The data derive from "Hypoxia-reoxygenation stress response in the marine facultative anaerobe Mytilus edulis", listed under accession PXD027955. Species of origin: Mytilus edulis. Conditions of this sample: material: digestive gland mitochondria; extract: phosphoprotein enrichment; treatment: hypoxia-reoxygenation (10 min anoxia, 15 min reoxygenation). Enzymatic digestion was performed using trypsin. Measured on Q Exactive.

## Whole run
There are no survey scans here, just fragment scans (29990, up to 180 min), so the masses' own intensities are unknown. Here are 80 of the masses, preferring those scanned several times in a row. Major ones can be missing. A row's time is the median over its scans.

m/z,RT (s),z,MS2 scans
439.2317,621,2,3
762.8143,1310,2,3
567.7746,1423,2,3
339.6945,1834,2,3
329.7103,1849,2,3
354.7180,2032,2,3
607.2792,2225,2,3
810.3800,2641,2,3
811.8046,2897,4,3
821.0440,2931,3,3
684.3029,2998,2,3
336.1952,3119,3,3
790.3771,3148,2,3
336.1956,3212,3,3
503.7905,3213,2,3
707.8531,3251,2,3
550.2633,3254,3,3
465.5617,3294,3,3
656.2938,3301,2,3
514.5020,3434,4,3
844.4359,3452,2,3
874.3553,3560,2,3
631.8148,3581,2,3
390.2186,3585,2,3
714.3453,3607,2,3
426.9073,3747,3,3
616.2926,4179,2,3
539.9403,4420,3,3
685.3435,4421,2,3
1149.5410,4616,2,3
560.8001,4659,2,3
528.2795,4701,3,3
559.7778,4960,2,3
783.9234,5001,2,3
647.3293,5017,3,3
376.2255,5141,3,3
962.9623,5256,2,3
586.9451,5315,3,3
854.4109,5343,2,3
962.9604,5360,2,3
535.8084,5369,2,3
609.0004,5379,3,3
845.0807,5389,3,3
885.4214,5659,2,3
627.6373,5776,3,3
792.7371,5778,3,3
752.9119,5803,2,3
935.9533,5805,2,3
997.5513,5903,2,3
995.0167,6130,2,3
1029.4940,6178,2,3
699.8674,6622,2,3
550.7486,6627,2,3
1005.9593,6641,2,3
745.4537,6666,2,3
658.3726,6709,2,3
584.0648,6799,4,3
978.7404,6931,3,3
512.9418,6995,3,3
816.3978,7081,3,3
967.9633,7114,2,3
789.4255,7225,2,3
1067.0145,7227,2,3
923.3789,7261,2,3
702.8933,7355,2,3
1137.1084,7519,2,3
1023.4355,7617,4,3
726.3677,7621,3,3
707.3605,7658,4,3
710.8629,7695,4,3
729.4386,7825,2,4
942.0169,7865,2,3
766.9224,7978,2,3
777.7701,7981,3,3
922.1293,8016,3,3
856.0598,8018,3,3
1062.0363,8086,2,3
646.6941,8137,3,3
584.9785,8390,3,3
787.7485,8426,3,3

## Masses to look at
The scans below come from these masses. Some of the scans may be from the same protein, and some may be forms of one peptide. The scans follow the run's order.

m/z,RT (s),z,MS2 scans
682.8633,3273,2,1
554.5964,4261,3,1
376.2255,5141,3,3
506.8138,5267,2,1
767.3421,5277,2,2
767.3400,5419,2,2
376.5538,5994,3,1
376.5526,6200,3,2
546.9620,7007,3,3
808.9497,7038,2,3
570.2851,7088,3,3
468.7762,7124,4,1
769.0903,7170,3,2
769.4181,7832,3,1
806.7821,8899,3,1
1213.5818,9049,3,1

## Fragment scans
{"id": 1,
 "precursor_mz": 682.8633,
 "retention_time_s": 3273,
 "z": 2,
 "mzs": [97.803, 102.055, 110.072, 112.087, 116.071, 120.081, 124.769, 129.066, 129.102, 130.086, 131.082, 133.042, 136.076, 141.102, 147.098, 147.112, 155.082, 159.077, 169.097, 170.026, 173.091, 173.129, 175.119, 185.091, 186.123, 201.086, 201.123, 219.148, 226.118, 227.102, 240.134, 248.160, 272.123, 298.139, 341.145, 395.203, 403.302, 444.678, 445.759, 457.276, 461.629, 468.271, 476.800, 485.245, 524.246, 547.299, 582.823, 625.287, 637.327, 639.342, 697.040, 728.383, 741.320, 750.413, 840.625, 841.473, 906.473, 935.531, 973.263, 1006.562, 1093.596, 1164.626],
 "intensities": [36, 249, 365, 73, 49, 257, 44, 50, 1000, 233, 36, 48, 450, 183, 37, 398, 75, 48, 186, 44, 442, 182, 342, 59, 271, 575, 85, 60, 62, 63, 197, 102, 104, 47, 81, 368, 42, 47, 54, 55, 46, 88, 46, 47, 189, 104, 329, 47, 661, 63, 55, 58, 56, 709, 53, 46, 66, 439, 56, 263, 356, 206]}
Possible identities:
* AEASAK(cam)ILEGYR, 90%
From: Protein disulfide-isomerase (MEDL_49254, A0A8S3TYR7)
Peak annotations: 175.119 -> y1+, 395.203 -> y3+, 524.246 -> y4+, 637.327 -> y5+, 750.413 -> y6+, 935.531 -> y7+, 468.271 -> y7++, 1006.562 -> y8+, 1093.596 -> y9+, 547.299 -> y9++, 1164.626 -> y10+, 582.823 -> y10++, 201.086 -> b2+, 272.123 -> b3+, 728.383 -> b7+, 841.473 -> b8+, 341.145 -> b4-H2O+, 173.091 -> a2+, 131.082 -> int AS-CO, 159.077 -> int AS, 457.276 -> int SAK(cam)I, 102.055 -> E immonium, 112.087 -> R-NH3 immonium, 136.076 -> Y immonium

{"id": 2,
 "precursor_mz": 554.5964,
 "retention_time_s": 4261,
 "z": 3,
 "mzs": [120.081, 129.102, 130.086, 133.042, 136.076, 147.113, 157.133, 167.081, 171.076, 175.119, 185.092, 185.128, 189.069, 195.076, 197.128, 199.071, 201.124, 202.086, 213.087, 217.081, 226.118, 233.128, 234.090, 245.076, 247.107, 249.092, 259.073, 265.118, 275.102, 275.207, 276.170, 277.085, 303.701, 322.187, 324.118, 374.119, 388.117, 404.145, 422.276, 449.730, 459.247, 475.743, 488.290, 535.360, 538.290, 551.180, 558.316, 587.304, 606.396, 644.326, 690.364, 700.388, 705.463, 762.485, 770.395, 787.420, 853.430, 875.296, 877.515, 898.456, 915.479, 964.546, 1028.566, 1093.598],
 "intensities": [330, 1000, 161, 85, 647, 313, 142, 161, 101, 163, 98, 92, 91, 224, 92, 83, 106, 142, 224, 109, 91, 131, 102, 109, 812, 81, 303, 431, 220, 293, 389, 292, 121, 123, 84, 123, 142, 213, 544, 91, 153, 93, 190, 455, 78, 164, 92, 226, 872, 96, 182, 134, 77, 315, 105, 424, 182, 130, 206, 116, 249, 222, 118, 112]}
Possible identities:
* EYEM(ox)ESDGVALFKK, 99%
From: Protein disulfide-isomerase (MEDL_49254, A0A8S3TYR7)
Peak annotations: 147.113 -> y1+, 275.207 -> y2+, 422.276 -> y3+, 535.360 -> y4+, 606.396 -> y5+, 303.701 -> y5++, 705.463 -> y6+, 762.485 -> y7+, 877.515 -> y8+, 964.546 -> y9+, 1093.598 -> y10+, 129.102 -> y1-H2O+, 130.086 -> y1-NH3+, 538.290 -> y10-H2O++, 275.102 -> b2-H2O+, 404.145 -> b3-H2O+, 551.180 -> b4-H2O+, 265.118 -> a2+, 157.133 -> int AL-CO, 185.128 -> int AL, 199.071 -> int ES-H2O, 217.081 -> int ES, 249.092 -> int EM(ox)-CO, 259.073 -> int EM(ox)-H2O, 276.170 -> int FK, 277.085 -> int EM(ox), 120.081 -> F immonium, 136.076 -> Y immonium

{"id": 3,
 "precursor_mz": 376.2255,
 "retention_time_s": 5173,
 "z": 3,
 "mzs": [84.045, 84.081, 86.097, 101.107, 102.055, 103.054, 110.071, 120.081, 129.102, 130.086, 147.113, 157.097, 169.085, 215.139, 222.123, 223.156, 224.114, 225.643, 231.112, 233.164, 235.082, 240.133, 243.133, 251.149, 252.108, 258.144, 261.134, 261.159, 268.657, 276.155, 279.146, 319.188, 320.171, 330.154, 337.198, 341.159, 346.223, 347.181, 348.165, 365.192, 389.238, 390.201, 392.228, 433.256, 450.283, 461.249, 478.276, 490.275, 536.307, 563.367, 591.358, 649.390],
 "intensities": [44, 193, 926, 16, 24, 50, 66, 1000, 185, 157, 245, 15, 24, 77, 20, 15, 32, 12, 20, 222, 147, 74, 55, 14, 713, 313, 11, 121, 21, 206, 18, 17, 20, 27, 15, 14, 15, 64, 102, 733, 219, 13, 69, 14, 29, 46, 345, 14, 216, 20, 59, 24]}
Possible identities:
* NHILLFLEK, 99%
From: Protein disulfide-isomerase (MEDL_49254, A0A8S3TYR7)
Peak annotations: 147.113 -> y1+, 276.155 -> y2+, 389.238 -> y3+, 536.307 -> y4+, 268.657 -> y4++, 649.390 -> y5+, 252.108 -> b2+, 365.192 -> b3+, 478.276 -> b4+, 591.358 -> b5+, 129.102 -> y1-H2O+, 130.086 -> y1-NH3+, 258.144 -> y2-H2O+, 235.082 -> b2-NH3+, 347.181 -> b3-H2O+, 348.165 -> b3-NH3+, 461.249 -> b4-NH3+, 224.114 -> a2+, 337.198 -> a3+, 450.283 -> a4+, 563.367 -> a5+, 215.139 -> int LE-CO, 223.156 -> int HI-CO, 233.164 -> int LF-CO, 243.133 -> int LE, 251.149 -> int HI, 261.159 -> int LF, 390.201 -> int FLE, 84.045 -> E-H2O immonium, 84.081 -> K-NH3 immonium, 86.097 -> L/I immonium, 101.107 -> K immonium, 102.055 -> E immonium, 110.071 -> H immonium, 120.081 -> F immonium

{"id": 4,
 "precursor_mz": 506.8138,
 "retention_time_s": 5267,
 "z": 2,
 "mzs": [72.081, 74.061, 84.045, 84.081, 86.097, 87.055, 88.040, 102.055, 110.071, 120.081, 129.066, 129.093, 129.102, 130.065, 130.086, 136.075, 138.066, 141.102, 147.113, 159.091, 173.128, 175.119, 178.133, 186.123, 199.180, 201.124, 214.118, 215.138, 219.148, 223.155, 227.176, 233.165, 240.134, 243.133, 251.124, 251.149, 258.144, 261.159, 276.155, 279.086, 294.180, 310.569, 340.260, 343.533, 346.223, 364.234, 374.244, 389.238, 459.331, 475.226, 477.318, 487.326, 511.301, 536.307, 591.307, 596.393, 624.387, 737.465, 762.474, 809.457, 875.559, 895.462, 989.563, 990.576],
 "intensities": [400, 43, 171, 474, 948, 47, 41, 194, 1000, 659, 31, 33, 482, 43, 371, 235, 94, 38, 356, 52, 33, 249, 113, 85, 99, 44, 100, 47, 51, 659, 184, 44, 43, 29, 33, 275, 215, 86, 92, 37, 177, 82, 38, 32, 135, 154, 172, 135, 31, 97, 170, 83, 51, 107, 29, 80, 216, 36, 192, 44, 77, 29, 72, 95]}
Compared with scan 3, the neutral mass is about 114.04 Da lighter. Recurring here: that scan's y1+, y2+, y3+ and y4+. Moved by the same mass: that scan's b3+ to 251.149 (b2+ here), b4+ to 364.234 (b3+ here), b5+ to 477.318 (b4+ here).
Possible identities:
* HILLFLEK, 99%
From: Protein disulfide-isomerase (MEDL_49254, A0A8S3TYR7)
Peak annotations: 147.113 -> y1+, 276.155 -> y2+, 389.238 -> y3+, 536.307 -> y4+, 762.474 -> y6+, 875.559 -> y7+, 251.149 -> b2+, 364.234 -> b3+, 477.318 -> b4+, 624.387 -> b5+, 737.465 -> b6+, 129.102 -> y1-H2O+, 130.086 -> y1-NH3+, 258.144 -> y2-H2O+, 346.223 -> b3-H2O+, 223.155 -> a2+, 596.393 -> a5+, 199.180 -> int IL-CO, 215.138 -> int LE-CO, 227.176 -> int IL, 233.165 -> int LF-CO, 243.133 -> int LE, 261.159 -> int LF, 340.260 -> int ILL, 374.244 -> int LLF, 487.326 -> int ILLF, 84.045 -> E-H2O immonium, 84.081 -> K-NH3 immonium, 86.097 -> L/I immonium, 102.055 -> E immonium, 110.071 -> H immonium, 120.081 -> F immonium

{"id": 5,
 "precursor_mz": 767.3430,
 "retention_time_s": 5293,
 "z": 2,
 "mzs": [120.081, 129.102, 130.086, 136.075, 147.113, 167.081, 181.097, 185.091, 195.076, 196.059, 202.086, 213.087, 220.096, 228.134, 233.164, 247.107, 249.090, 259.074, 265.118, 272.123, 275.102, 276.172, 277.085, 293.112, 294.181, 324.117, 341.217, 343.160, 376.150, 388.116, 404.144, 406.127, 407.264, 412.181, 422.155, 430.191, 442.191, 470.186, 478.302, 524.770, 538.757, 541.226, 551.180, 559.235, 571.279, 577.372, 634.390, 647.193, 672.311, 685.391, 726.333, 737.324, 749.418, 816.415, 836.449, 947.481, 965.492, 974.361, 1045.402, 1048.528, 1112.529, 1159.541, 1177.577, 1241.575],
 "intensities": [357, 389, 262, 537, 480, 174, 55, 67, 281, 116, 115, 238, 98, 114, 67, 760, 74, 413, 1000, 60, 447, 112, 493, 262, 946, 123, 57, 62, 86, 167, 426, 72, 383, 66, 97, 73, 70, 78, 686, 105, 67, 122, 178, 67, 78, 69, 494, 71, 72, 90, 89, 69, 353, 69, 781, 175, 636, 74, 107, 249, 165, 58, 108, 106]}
Against scan 2, this peptide measures about 128.10 Da lighter. Recurring here: that scan's y1+. Shifted by that mass: that scan's y3+ to 294.181 (y2+ here), y4+ to 407.264 (y3+ here), y5+ to 478.302 (y4+ here), y6+ to 577.372 (y5+ here), y7+ to 634.390 (y6+ here).
Possible identities:
* EYEM(ox)ESDGVALFK, 99%
From: Protein disulfide-isomerase (MEDL_49254, A0A8S3TYR7)
Peak annotations: 147.113 -> y1+, 294.181 -> y2+, 407.264 -> y3+, 478.302 -> y4+, 577.372 -> y5+, 634.390 -> y6+, 749.418 -> y7+, 836.449 -> y8+, 965.492 -> y9+, 1112.529 -> y10+, 1241.575 -> y11+, 293.112 -> b2+, 422.155 -> b3+, 129.102 -> y1-H2O+, 130.086 -> y1-NH3+, 276.172 -> y2-H2O+, 947.481 -> y9-H2O+, 1048.528 -> y10-CH4SO+, 1177.577 -> y11-CH4SO+, 275.102 -> b2-H2O+, 404.144 -> b3-H2O+, 551.180 -> b4-H2O+, 265.118 -> a2+, 228.134 -> int GVA, 249.090 -> int EM(ox)-CO, 259.074 -> int EM(ox)-H2O, 272.123 -> int DGV, 277.085 -> int EM(ox), 341.217 -> int GVAL, 343.160 -> int DGVA, 388.116 -> int EM(ox)E-H2O, 406.127 -> int EM(ox)E, 120.081 -> F immonium, 136.075 -> Y immonium

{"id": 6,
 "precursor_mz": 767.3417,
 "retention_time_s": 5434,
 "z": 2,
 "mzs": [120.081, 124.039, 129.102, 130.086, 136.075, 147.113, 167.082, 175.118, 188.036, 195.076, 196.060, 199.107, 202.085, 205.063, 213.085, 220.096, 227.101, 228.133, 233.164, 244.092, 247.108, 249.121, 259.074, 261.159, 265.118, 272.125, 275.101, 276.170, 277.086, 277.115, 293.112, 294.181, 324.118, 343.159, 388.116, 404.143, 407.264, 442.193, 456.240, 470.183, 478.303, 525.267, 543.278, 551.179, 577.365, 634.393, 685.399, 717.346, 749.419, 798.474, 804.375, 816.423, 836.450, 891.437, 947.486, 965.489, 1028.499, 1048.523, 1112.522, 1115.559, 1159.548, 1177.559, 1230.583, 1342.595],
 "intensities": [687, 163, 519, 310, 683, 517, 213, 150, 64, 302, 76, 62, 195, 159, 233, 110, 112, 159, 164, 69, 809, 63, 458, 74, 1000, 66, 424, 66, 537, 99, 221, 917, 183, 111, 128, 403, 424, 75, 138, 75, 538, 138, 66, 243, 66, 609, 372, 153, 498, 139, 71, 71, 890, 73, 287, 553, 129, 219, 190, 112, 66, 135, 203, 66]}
The same precursor as scan 5, but 2 min later. Recurring here: that scan's y3+, y4+, y5+, y6+, y7+, y8+, y9+ and y10+.
Possible identities:
* EYEM(ox)ESDGVALFK, 99%
From: Protein disulfide-isomerase (MEDL_49254, A0A8S3TYR7)
Peak annotations: 147.113 -> y1+, 294.181 -> y2+, 407.264 -> y3+, 478.303 -> y4+, 577.365 -> y5+, 634.393 -> y6+, 749.419 -> y7+, 836.450 -> y8+, 965.489 -> y9+, 1112.522 -> y10+, 293.112 -> b2+, 129.102 -> y1-H2O+, 130.086 -> y1-NH3+, 276.170 -> y2-H2O+, 947.486 -> y9-H2O+, 1048.523 -> y10-CH4SO+, 275.101 -> b2-H2O+, 404.143 -> b3-H2O+, 551.179 -> b4-H2O+, 265.118 -> a2+, 228.133 -> int GVA, 233.164 -> int LF-CO, 259.074 -> int EM(ox)-H2O, 261.159 -> int LF, 272.125 -> int DGV, 277.086 -> int EM(ox), 343.159 -> int DGVA, 120.081 -> F immonium, 136.075 -> Y immonium

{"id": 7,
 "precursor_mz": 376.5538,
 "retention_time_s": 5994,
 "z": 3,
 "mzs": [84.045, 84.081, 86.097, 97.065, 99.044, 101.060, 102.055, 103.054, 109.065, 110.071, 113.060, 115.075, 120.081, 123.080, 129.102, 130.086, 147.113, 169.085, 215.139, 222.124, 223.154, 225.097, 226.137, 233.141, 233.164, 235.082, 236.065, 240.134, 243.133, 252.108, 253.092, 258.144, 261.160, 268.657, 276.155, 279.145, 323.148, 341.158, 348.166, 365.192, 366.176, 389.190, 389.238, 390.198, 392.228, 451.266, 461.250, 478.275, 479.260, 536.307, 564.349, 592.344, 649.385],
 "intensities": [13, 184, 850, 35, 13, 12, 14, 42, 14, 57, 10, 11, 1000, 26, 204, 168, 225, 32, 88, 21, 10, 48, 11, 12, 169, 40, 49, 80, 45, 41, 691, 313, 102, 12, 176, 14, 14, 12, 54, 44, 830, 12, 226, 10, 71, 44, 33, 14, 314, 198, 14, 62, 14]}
Compared with scan 3, this peptide measures about 0.98 Da heavier. The peaks in common include that scan's y1+, y2+, y3+, y4+, y4++ and y5+. Shifted by that mass: that scan's b2+ to 253.092, b3+ to 366.176, b4+ to 479.260, b5+ to 592.344.
Possible identities:
* N(deam)HILLFLEK, 99%
From: Protein disulfide-isomerase (MEDL_49254, A0A8S3TYR7)
Peak annotations: 147.113 -> y1+, 276.155 -> y2+, 389.238 -> y3+, 536.307 -> y4+, 268.657 -> y4++, 649.385 -> y5+, 253.092 -> b2+, 366.176 -> b3+, 479.260 -> b4+, 240.134 -> b4++, 592.344 -> b5+, 129.102 -> y1-H2O+, 130.086 -> y1-NH3+, 258.144 -> y2-H2O+, 235.082 -> b2-H2O+, 236.065 -> b2-NH3+, 348.166 -> b3-H2O+, 461.250 -> b4-H2O+, 225.097 -> a2+, 451.266 -> a4+, 564.349 -> a5+, 215.139 -> int LE-CO, 233.164 -> int LF-CO, 243.133 -> int LE, 261.160 -> int LF, 390.198 -> int FLE, 84.045 -> E-H2O immonium, 84.081 -> K-NH3 immonium, 86.097 -> L/I immonium, 102.055 -> E immonium, 110.071 -> H immonium, 120.081 -> F immonium

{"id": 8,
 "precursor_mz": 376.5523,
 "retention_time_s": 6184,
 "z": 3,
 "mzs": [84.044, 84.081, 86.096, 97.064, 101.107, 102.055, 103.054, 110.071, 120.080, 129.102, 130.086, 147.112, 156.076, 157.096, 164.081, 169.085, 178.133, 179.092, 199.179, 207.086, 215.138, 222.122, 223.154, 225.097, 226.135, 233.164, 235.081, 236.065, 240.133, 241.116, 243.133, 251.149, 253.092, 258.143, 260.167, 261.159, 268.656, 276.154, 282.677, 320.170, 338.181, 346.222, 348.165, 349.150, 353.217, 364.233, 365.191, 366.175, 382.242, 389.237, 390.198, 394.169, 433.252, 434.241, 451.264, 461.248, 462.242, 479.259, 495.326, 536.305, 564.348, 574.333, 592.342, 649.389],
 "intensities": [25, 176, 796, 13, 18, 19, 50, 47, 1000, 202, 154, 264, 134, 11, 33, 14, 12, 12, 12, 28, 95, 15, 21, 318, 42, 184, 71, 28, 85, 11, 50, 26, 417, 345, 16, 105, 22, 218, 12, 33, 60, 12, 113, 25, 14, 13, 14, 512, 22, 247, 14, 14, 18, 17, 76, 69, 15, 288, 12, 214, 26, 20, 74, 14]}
The same precursor as scan 7, but 3 min later. The peaks in common include that scan's b4++, b5+, y1+, y2+, y3+, y4+, y4++ and y5+.
Possible identities:
* N(deam)HILLFLEK, 99%
From: Protein disulfide-isomerase (MEDL_49254, A0A8S3TYR7)
Peak annotations: 147.112 -> y1+, 276.154 -> y2+, 389.237 -> y3+, 536.305 -> y4+, 268.656 -> y4++, 649.389 -> y5+, 253.092 -> b2+, 366.175 -> b3+, 479.259 -> b4+, 240.133 -> b4++, 592.342 -> b5+, 129.102 -> y1-H2O+, 130.086 -> y1-NH3+, 258.143 -> y2-H2O+, 235.081 -> b2-H2O+, 236.065 -> b2-NH3+, 348.165 -> b3-H2O+, 349.150 -> b3-NH3+, 461.248 -> b4-H2O+, 574.333 -> b5-H2O+, 225.097 -> a2+, 338.181 -> a3+, 451.264 -> a4+, 564.348 -> a5+, 215.138 -> int LE-CO, 223.154 -> int HI-CO, 233.164 -> int LF-CO, 243.133 -> int LE, 251.149 -> int HI, 261.159 -> int LF, 364.233 -> int HIL, 390.198 -> int FLE, 84.044 -> E-H2O immonium, 84.081 -> K-NH3 immonium, 86.096 -> L/I immonium, 101.107 -> K immonium, 102.055 -> E immonium, 110.071 -> H immonium, 120.080 -> F immonium

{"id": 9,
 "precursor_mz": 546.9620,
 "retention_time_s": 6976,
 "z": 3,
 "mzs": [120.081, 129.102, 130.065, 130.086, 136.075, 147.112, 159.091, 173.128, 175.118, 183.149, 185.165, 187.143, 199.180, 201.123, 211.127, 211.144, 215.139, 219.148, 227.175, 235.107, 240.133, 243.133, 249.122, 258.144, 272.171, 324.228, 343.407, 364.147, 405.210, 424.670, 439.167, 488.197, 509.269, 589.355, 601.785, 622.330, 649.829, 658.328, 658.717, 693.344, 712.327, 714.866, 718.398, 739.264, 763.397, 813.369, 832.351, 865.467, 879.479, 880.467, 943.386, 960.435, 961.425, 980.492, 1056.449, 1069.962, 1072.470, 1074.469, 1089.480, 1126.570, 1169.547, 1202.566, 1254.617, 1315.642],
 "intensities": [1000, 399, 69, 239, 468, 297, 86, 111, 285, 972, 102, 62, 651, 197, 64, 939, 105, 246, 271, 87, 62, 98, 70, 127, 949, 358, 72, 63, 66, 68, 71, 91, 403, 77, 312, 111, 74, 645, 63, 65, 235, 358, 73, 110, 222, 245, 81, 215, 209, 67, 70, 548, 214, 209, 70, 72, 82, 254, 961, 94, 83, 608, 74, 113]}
Possible identities:
* LPLIIEFTQESAQK and a sodium ion in place of a proton (+21.982 Da), position not fixed by the fragments, 90%
From: Protein disulfide-isomerase (MEDL_49254, A0A8S3TYR7)
Peak annotations: 147.112 -> y1+, 712.327 -> y6+, 813.369 -> y7+, 960.435 -> y8+, 1089.480 -> y9+, 1202.566 -> y10+, 601.785 -> y10++, 1315.642 -> y11+, 658.328 -> y11++, 714.866 -> y12++, 763.397 -> y13++, 509.269 -> y13+++, 211.144 -> b2+, 324.228 -> b3+, 129.102 -> y1-H2O+, 130.086 -> y1-NH3+, 258.144 -> y2-NH3+, 183.149 -> a2+, 199.180 -> int LI-CO, 215.139 -> int IE-CO, 227.175 -> int LI, 243.133 -> int IE, 249.122 -> int FT, 120.081 -> F immonium

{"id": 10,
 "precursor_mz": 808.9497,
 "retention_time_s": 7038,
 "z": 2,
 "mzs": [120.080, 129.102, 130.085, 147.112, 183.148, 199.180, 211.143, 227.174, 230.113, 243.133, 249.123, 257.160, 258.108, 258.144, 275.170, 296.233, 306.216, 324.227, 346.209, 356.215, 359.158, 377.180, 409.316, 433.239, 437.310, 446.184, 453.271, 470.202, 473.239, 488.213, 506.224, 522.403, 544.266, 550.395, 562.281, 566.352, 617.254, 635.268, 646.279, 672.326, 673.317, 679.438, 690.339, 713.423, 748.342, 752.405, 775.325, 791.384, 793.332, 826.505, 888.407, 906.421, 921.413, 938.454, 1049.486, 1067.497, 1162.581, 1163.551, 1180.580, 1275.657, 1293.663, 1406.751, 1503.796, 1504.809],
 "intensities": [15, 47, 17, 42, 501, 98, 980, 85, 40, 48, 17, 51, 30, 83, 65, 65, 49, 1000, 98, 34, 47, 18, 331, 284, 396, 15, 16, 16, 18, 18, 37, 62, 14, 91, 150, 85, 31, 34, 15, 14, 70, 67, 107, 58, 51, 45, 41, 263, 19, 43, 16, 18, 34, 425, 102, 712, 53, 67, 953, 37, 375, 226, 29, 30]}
Relative to scan 9, this peptide measures about 21.98 Da lighter. Recurring here: scan 9's b2+, b3+ and y1+. Moved by the same mass: scan 9's y6+ to 690.339, y7+ to 791.384, y8+ to 938.454, y9+ to 1067.497, y10+ to 1180.580.
Possible identities:
* LPLIIEFTQESAQK, 99%
From: Protein disulfide-isomerase (MEDL_49254, A0A8S3TYR7)
Peak annotations: 147.112 -> y1+, 275.170 -> y2+, 346.209 -> y3+, 433.239 -> y4+, 562.281 -> y5+, 690.339 -> y6+, 791.384 -> y7+, 938.454 -> y8+, 1067.497 -> y9+, 1180.580 -> y10+, 1293.663 -> y11+, 1406.751 -> y12+, 1503.796 -> y13+, 752.405 -> y13++, 211.143 -> b2+, 324.227 -> b3+, 437.310 -> b4+, 550.395 -> b5+, 679.438 -> b6+, 826.505 -> b7+, 129.102 -> y1-H2O+, 130.085 -> y1-NH3+, 257.160 -> y2-H2O+, 258.144 -> y2-NH3+, 544.266 -> y5-H2O+, 672.326 -> y6-H2O+, 673.317 -> y6-NH3+, 1049.486 -> y9-H2O+, 1163.551 -> y10-NH3+, 1275.657 -> y11-H2O+, 306.216 -> b3-H2O+, 183.148 -> a2+, 296.233 -> a3+, 409.316 -> a4+, 522.403 -> a5+, 199.180 -> int LI-CO, 227.174 -> int LI, 230.113 -> int TQ, 243.133 -> int IE, 249.123 -> int FT, 258.108 -> int QE, 356.215 -> int IIE, 377.180 -> int FTQ, 446.184 -> int TQES, 506.224 -> int EFTQ, 566.352 -> int PLIIE, 713.423 -> int PLIIEF, 120.080 -> F immonium, 1504.809 -> y13+ isotope

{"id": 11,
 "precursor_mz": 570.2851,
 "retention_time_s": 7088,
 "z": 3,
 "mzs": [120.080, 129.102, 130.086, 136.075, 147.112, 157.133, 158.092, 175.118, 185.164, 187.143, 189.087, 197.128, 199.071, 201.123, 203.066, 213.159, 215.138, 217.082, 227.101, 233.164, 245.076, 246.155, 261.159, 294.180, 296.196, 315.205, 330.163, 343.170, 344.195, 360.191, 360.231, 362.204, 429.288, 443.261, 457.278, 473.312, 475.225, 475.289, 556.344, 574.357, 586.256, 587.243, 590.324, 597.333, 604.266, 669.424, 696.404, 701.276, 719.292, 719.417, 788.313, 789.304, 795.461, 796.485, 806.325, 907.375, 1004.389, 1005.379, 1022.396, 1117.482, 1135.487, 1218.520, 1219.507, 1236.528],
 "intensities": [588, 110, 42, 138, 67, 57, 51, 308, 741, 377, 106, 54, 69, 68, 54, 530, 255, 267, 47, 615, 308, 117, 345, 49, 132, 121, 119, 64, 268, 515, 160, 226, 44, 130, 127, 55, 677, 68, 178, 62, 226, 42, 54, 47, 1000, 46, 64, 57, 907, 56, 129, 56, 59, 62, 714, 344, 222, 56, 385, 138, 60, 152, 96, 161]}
Possible identities:
* VLFITLDTSDEDNAR, 99%
From: Protein disulfide-isomerase (MEDL_49254, A0A8S3TYR7)
Peak annotations: 175.118 -> y1+, 246.155 -> y2+, 475.225 -> y4+, 604.266 -> y5+, 719.292 -> y6+, 806.325 -> y7+, 907.375 -> y8+, 1022.396 -> y9+, 1135.487 -> y10+, 1236.528 -> y11+, 213.159 -> b2+, 360.231 -> b3+, 473.312 -> b4+, 574.357 -> b5+, 158.092 -> y1-NH3+, 343.170 -> y3-NH3+, 586.256 -> y5-H2O+, 587.243 -> y5-NH3+, 701.276 -> y6-H2O+, 788.313 -> y7-H2O+, 789.304 -> y7-NH3+, 1004.389 -> y9-H2O+, 1005.379 -> y9-NH3+, 1117.482 -> y10-H2O+, 1218.520 -> y11-H2O+, 1219.507 -> y11-NH3+, 556.344 -> b5-H2O+, 669.424 -> b6-H2O+, 185.164 -> a2+, 187.143 -> int IT-CO, 189.087 -> int TS, 197.128 -> int IT-H2O, 199.071 -> int DT-H2O, 203.066 -> int SD, 215.138 -> int IT, 217.082 -> int DT, 233.164 -> int LF-CO, 245.076 -> int DE, 261.159 -> int LF, 330.163 -> int TLD, 344.195 -> int FIT-H2O, 362.204 -> int FIT, 475.289 -> int LFIT, 120.080 -> F immonium

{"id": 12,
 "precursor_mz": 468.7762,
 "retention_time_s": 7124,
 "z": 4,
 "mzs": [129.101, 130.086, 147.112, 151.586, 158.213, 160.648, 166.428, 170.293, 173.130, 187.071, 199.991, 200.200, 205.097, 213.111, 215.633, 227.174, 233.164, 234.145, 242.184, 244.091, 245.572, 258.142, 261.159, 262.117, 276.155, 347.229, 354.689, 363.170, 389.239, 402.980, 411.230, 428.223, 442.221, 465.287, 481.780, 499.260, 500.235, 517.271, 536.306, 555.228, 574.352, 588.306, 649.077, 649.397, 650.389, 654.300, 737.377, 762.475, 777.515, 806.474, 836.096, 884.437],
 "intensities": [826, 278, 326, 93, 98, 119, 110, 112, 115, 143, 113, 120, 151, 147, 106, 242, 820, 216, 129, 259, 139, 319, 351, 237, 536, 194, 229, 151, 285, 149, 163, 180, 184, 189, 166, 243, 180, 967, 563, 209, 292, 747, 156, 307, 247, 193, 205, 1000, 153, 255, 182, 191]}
Possible identities:
* IFGGEIKNHILLFLEK at M+1, 85%
From: Protein disulfide-isomerase (MEDL_49254, A0A8S3TYR7)
Peak annotations: 147.112 -> y1+, 276.155 -> y2+, 389.239 -> y3+, 536.306 -> y4+, 649.397 -> y5+, 762.475 -> y6+, 261.159 -> b2+, 129.101 -> y1-H2O+, 130.086 -> y1-NH3+, 258.142 -> y2-H2O+, 233.164 -> a2+, 244.091 -> int GGE, 262.117 -> int FGG

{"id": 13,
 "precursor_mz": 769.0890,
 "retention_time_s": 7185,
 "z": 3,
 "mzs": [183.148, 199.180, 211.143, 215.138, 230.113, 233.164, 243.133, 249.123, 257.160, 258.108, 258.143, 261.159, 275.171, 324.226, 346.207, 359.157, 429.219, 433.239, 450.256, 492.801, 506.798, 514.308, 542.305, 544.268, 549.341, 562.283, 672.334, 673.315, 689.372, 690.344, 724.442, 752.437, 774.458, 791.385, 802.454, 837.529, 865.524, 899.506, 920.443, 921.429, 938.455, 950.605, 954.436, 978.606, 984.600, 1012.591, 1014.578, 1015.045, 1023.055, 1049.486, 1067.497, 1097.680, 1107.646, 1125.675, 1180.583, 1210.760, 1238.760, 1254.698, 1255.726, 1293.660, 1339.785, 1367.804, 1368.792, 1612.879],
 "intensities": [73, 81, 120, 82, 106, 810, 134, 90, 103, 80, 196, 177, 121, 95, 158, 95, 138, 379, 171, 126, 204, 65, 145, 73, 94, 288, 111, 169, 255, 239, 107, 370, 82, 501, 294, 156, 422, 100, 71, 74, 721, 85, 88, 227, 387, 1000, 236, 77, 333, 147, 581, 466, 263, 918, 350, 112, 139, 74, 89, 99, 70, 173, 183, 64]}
Against scan 10, this peptide measures about 688.36 Da heavier. Shared peaks include that scan's y4+, y5+, y6+, y7+, y8+, y9+, y10+ and y11+. Shifted by that mass: scan 10's b2+ to 899.506 (b8+ here), b3+ to 1012.591 (b9+ here), b4+ to 1125.675 (b10+ here), b5+ to 1238.760 (b11+ here), b6+ to 1367.804 (b12+ here).
Possible identities:
* FISANRLPLIIEFTQESAQK, 99%
From: Protein disulfide-isomerase (MEDL_49254, A0A8S3TYR7)
Peak annotations: 275.171 -> y2+, 346.207 -> y3+, 433.239 -> y4+, 562.283 -> y5+, 690.344 -> y6+, 791.385 -> y7+, 938.455 -> y8+, 1067.497 -> y9+, 1180.583 -> y10+, 1293.660 -> y11+, 1023.055 -> y18++, 261.159 -> b2+, 689.372 -> b6+, 802.454 -> b7+, 899.506 -> b8+, 450.256 -> b8++, 1012.591 -> b9+, 506.798 -> b9++, 1125.675 -> b10+, 1238.760 -> b11+, 1367.804 -> b12+, 257.160 -> y2-H2O+, 258.143 -> y2-NH3+, 544.268 -> y5-H2O+, 673.315 -> y6-NH3+, 920.443 -> y8-H2O+, 921.429 -> y8-NH3+, 1049.486 -> y9-H2O+, 233.164 -> a2+, 774.458 -> a7+, 984.600 -> a9+, 1097.680 -> a10+, 1210.760 -> a11+, 183.148 -> int LP-CO, 211.143 -> int LP, 215.138 -> int IE-CO, 230.113 -> int TQ, 243.133 -> int IE, 249.123 -> int FT, 258.108 -> int QE, 324.226 -> int LPL, 359.157 -> int TQE, 429.219 -> int SANR

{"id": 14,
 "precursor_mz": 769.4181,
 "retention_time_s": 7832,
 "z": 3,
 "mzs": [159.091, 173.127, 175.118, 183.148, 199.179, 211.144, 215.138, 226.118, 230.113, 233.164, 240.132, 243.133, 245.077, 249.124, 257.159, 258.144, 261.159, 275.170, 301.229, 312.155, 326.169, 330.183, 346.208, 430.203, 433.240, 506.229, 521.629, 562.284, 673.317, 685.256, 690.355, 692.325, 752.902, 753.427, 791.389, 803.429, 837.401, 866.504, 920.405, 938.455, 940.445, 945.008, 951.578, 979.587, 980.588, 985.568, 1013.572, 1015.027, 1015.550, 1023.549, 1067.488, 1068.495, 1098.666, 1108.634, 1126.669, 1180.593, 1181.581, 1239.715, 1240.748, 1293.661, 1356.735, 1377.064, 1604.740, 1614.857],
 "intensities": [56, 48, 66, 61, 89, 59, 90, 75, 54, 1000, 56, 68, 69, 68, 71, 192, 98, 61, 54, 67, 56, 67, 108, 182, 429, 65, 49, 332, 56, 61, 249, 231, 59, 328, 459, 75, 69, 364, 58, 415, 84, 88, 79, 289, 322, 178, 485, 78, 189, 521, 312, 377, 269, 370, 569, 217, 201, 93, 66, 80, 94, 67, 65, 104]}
Relative to scan 13, this peptide measures about 0.99 Da heavier. Recurring here: that scan's y3+, y4+, y5+, y7+, y8+, y9+, y10+ and y11+. Shifted by that mass, divided by the ion's charge: that scan's b6+ to 690.355, b7+ to 803.429, b9+ to 1013.572, b10+ to 1126.669, y18++ to 1023.549.
Possible identities:
* FISAN(deam)RLPLIIEFTQESAQK, 95%
From: Protein disulfide-isomerase (MEDL_49254, A0A8S3TYR7)
Peak annotations: 275.170 -> y2+, 346.208 -> y3+, 433.240 -> y4+, 562.284 -> y5+, 791.389 -> y7+, 938.455 -> y8+, 1067.488 -> y9+, 1180.593 -> y10+, 1293.661 -> y11+, 1023.549 -> y18++, 261.159 -> b2+, 690.355 -> b6+, 803.429 -> b7+, 1013.572 -> b9+, 1126.669 -> b10+, 257.159 -> y2-H2O+, 258.144 -> y2-NH3+, 1015.027 -> y18-NH3++, 330.183 -> b3-H2O+, 673.317 -> b6-NH3+, 1108.634 -> b10-H2O+, 233.164 -> a2+, 1098.666 -> a10+, 183.148 -> int LP-CO, 211.144 -> int LP, 215.138 -> int IE-CO, 230.113 -> int TQ, 243.133 -> int IE, 249.124 -> int FT, 430.203 -> int SAN(deam)R, 1068.495 -> y9+ isotope

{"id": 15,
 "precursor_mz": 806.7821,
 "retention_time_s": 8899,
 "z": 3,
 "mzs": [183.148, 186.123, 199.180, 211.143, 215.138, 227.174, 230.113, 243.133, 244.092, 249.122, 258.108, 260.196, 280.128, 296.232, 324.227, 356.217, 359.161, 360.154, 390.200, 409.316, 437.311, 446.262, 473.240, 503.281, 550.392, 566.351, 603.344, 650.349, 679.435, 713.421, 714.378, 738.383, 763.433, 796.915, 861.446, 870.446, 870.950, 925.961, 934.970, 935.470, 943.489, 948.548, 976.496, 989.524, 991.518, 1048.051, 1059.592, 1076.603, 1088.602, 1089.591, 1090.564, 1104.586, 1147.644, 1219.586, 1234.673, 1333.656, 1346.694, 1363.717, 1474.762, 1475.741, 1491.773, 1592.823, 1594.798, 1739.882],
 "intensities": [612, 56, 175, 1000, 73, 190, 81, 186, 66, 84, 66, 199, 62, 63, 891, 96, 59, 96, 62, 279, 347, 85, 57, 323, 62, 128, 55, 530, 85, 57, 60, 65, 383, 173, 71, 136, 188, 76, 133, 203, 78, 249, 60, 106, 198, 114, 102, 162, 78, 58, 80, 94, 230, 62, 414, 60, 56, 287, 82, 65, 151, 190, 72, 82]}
Relative to scan 10, the neutral mass is about 801.44 Da heavier. Recurring here: scan 10's b2+, b3+, b4+, b5+ and b6+. Moved by the same mass: that scan's y1+ to 948.548 (y8+ here), y2+ to 1076.603 (y9+ here), y3+ to 1147.644 (y10+ here), y4+ to 1234.673 (y11+ here), y5+ to 1363.717 (y12+ here).
Possible identities:
* LPLIIEFTQESAQK(cam)IFGGEIK, 90%
From: Protein disulfide-isomerase (MEDL_49254, A0A8S3TYR7)
Peak annotations: 260.196 -> y2+, 446.262 -> y4+, 503.281 -> y5+, 650.349 -> y6+, 763.433 -> y7+, 948.548 -> y8+, 1076.603 -> y9+, 1147.644 -> y10+, 1234.673 -> y11+, 1363.717 -> y12+, 1491.773 -> y13+, 1592.823 -> y14+, 796.915 -> y14++, 1739.882 -> y15+, 870.446 -> y15++, 934.970 -> y16++, 991.518 -> y17++, 1048.051 -> y18++, 1104.586 -> y19++, 211.143 -> b2+, 324.227 -> b3+, 437.311 -> b4+, 550.392 -> b5+, 679.435 -> b6+, 1346.694 -> y12-NH3+, 861.446 -> y15-H2O++, 925.961 -> y16-H2O++, 183.148 -> a2+, 296.232 -> a3+, 409.316 -> a4+, 199.180 -> int LI-CO, 215.138 -> int IE-CO, 227.174 -> int LI, 230.113 -> int TQ, 243.133 -> int IE, 244.092 -> int GGE, 249.122 -> int FT, 258.108 -> int QE, 356.217 -> int IIE, 390.200 -> int IEF, 566.351 -> int PLIIE, 713.421 -> int PLIIEF, 870.950 -> y15++ isotope, 935.470 -> y16++ isotope

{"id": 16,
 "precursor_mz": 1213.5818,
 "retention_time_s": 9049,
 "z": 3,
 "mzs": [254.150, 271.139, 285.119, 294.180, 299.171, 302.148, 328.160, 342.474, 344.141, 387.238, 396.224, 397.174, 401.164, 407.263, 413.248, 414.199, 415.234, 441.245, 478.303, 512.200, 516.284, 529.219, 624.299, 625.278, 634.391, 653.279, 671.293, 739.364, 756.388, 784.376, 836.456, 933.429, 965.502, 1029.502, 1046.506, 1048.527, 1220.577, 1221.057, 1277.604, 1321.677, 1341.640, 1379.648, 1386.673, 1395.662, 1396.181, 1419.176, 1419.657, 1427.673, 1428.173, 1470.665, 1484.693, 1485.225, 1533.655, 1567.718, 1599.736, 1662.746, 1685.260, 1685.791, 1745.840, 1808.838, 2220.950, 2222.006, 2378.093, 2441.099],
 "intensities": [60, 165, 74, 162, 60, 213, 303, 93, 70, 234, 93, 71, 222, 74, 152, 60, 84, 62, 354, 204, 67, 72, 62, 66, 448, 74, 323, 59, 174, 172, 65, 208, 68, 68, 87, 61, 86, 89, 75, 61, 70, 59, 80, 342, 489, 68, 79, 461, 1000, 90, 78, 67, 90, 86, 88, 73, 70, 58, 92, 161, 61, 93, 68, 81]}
Relative to scan 5, this peptide measures about 2105.05 Da heavier. Recurring here: scan 5's y2+, y3+, y4+, y6+, y8+ and y9+.
Possible identities:
* AAQGIDDIPFGITSN(deam)TDIFKEYEM(ox)ESDGVALFK, 85%
From: Protein disulfide-isomerase (MEDL_49254, A0A8S3TYR7)
Peak annotations: 294.180 -> y2+, 407.263 -> y3+, 478.303 -> y4+, 634.391 -> y6+, 836.456 -> y8+, 965.502 -> y9+, 1533.655 -> y13+, 1808.838 -> y15+, 2441.099 -> y21+, 1221.057 -> y21++, 1277.604 -> y22++, 1379.648 -> y24++, 1428.173 -> y25++, 1484.693 -> y26++, 1599.736 -> y28++, 271.139 -> b3+, 328.160 -> b4+, 441.245 -> b5+, 671.293 -> b7+, 784.376 -> b8+, 1386.673 -> b14+, 1048.527 -> y10-CH4SO+, 1419.176 -> y25-H2O++, 1419.657 -> y25-NH3++, 653.279 -> b7-H2O+, 413.248 -> a5+, 756.388 -> a8+, 299.171 -> int QGI, 302.148 -> int PFG, 401.164 -> int GIDD, 414.199 -> int QGID, 415.234 -> int IPFG, 516.284 -> int PFGIT

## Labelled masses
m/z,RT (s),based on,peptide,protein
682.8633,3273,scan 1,AEASAK(cam)ILEGYR,Protein disulfide-isomerase (A0A8S3TYR7)
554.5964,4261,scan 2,EYEM(ox)ESDGVALFKK,Protein disulfide-isomerase (A0A8S3TYR7)
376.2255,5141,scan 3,NHILLFLEK,Protein disulfide-isomerase (A0A8S3TYR7)
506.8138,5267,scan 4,HILLFLEK,Protein disulfide-isomerase (A0A8S3TYR7)
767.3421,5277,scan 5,EYEM(ox)ESDGVALFK,Protein disulfide-isomerase (A0A8S3TYR7)
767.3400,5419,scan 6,EYEM(ox)ESDGVALFK,Protein disulfide-isomerase (A0A8S3TYR7)
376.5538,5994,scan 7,N(deam)HILLFLEK,Protein disulfide-isomerase (A0A8S3TYR7)
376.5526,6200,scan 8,N(deam)HILLFLEK,Protein disulfide-isomerase (A0A8S3TYR7)
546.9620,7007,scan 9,"LPLIIEFTQESAQK, carrying a sodium ion in place of a proton (+21.982 Da) at an undetermined site",Protein disulfide-isomerase (A0A8S3TYR7)
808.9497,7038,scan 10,LPLIIEFTQESAQK,Protein disulfide-isomerase (A0A8S3TYR7)
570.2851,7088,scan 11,VLFITLDTSDEDNAR,Protein disulfide-isomerase (A0A8S3TYR7)
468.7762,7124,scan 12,IFGGEIKNHILLFLEK at M+1,Protein disulfide-isomerase (A0A8S3TYR7)
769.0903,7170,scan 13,FISANRLPLIIEFTQESAQK,Protein disulfide-isomerase (A0A8S3TYR7)
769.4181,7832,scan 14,FISAN(deam)RLPLIIEFTQESAQK,Protein disulfide-isomerase (A0A8S3TYR7)
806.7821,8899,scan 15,LPLIIEFTQESAQK(cam)IFGGEIK,Protein disulfide-isomerase (A0A8S3TYR7)
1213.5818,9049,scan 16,AAQGIDDIPFGITSN(deam)TDIFKEYEM(ox)ESDGVALFK,Protein disulfide-isomerase (A0A8S3TYR7)

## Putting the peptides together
- Scans 1, 2, 3, 4, 5, 6, 7, 8, 9, 10, 11, 12, 13, 14, 15 and 16: 11 peptides of Protein disulfide-isomerase (MEDL_49254, A0A8S3TYR7). These scans cover residues 171-204, 224-259, 261-272 and 282-296 of its 497 residues.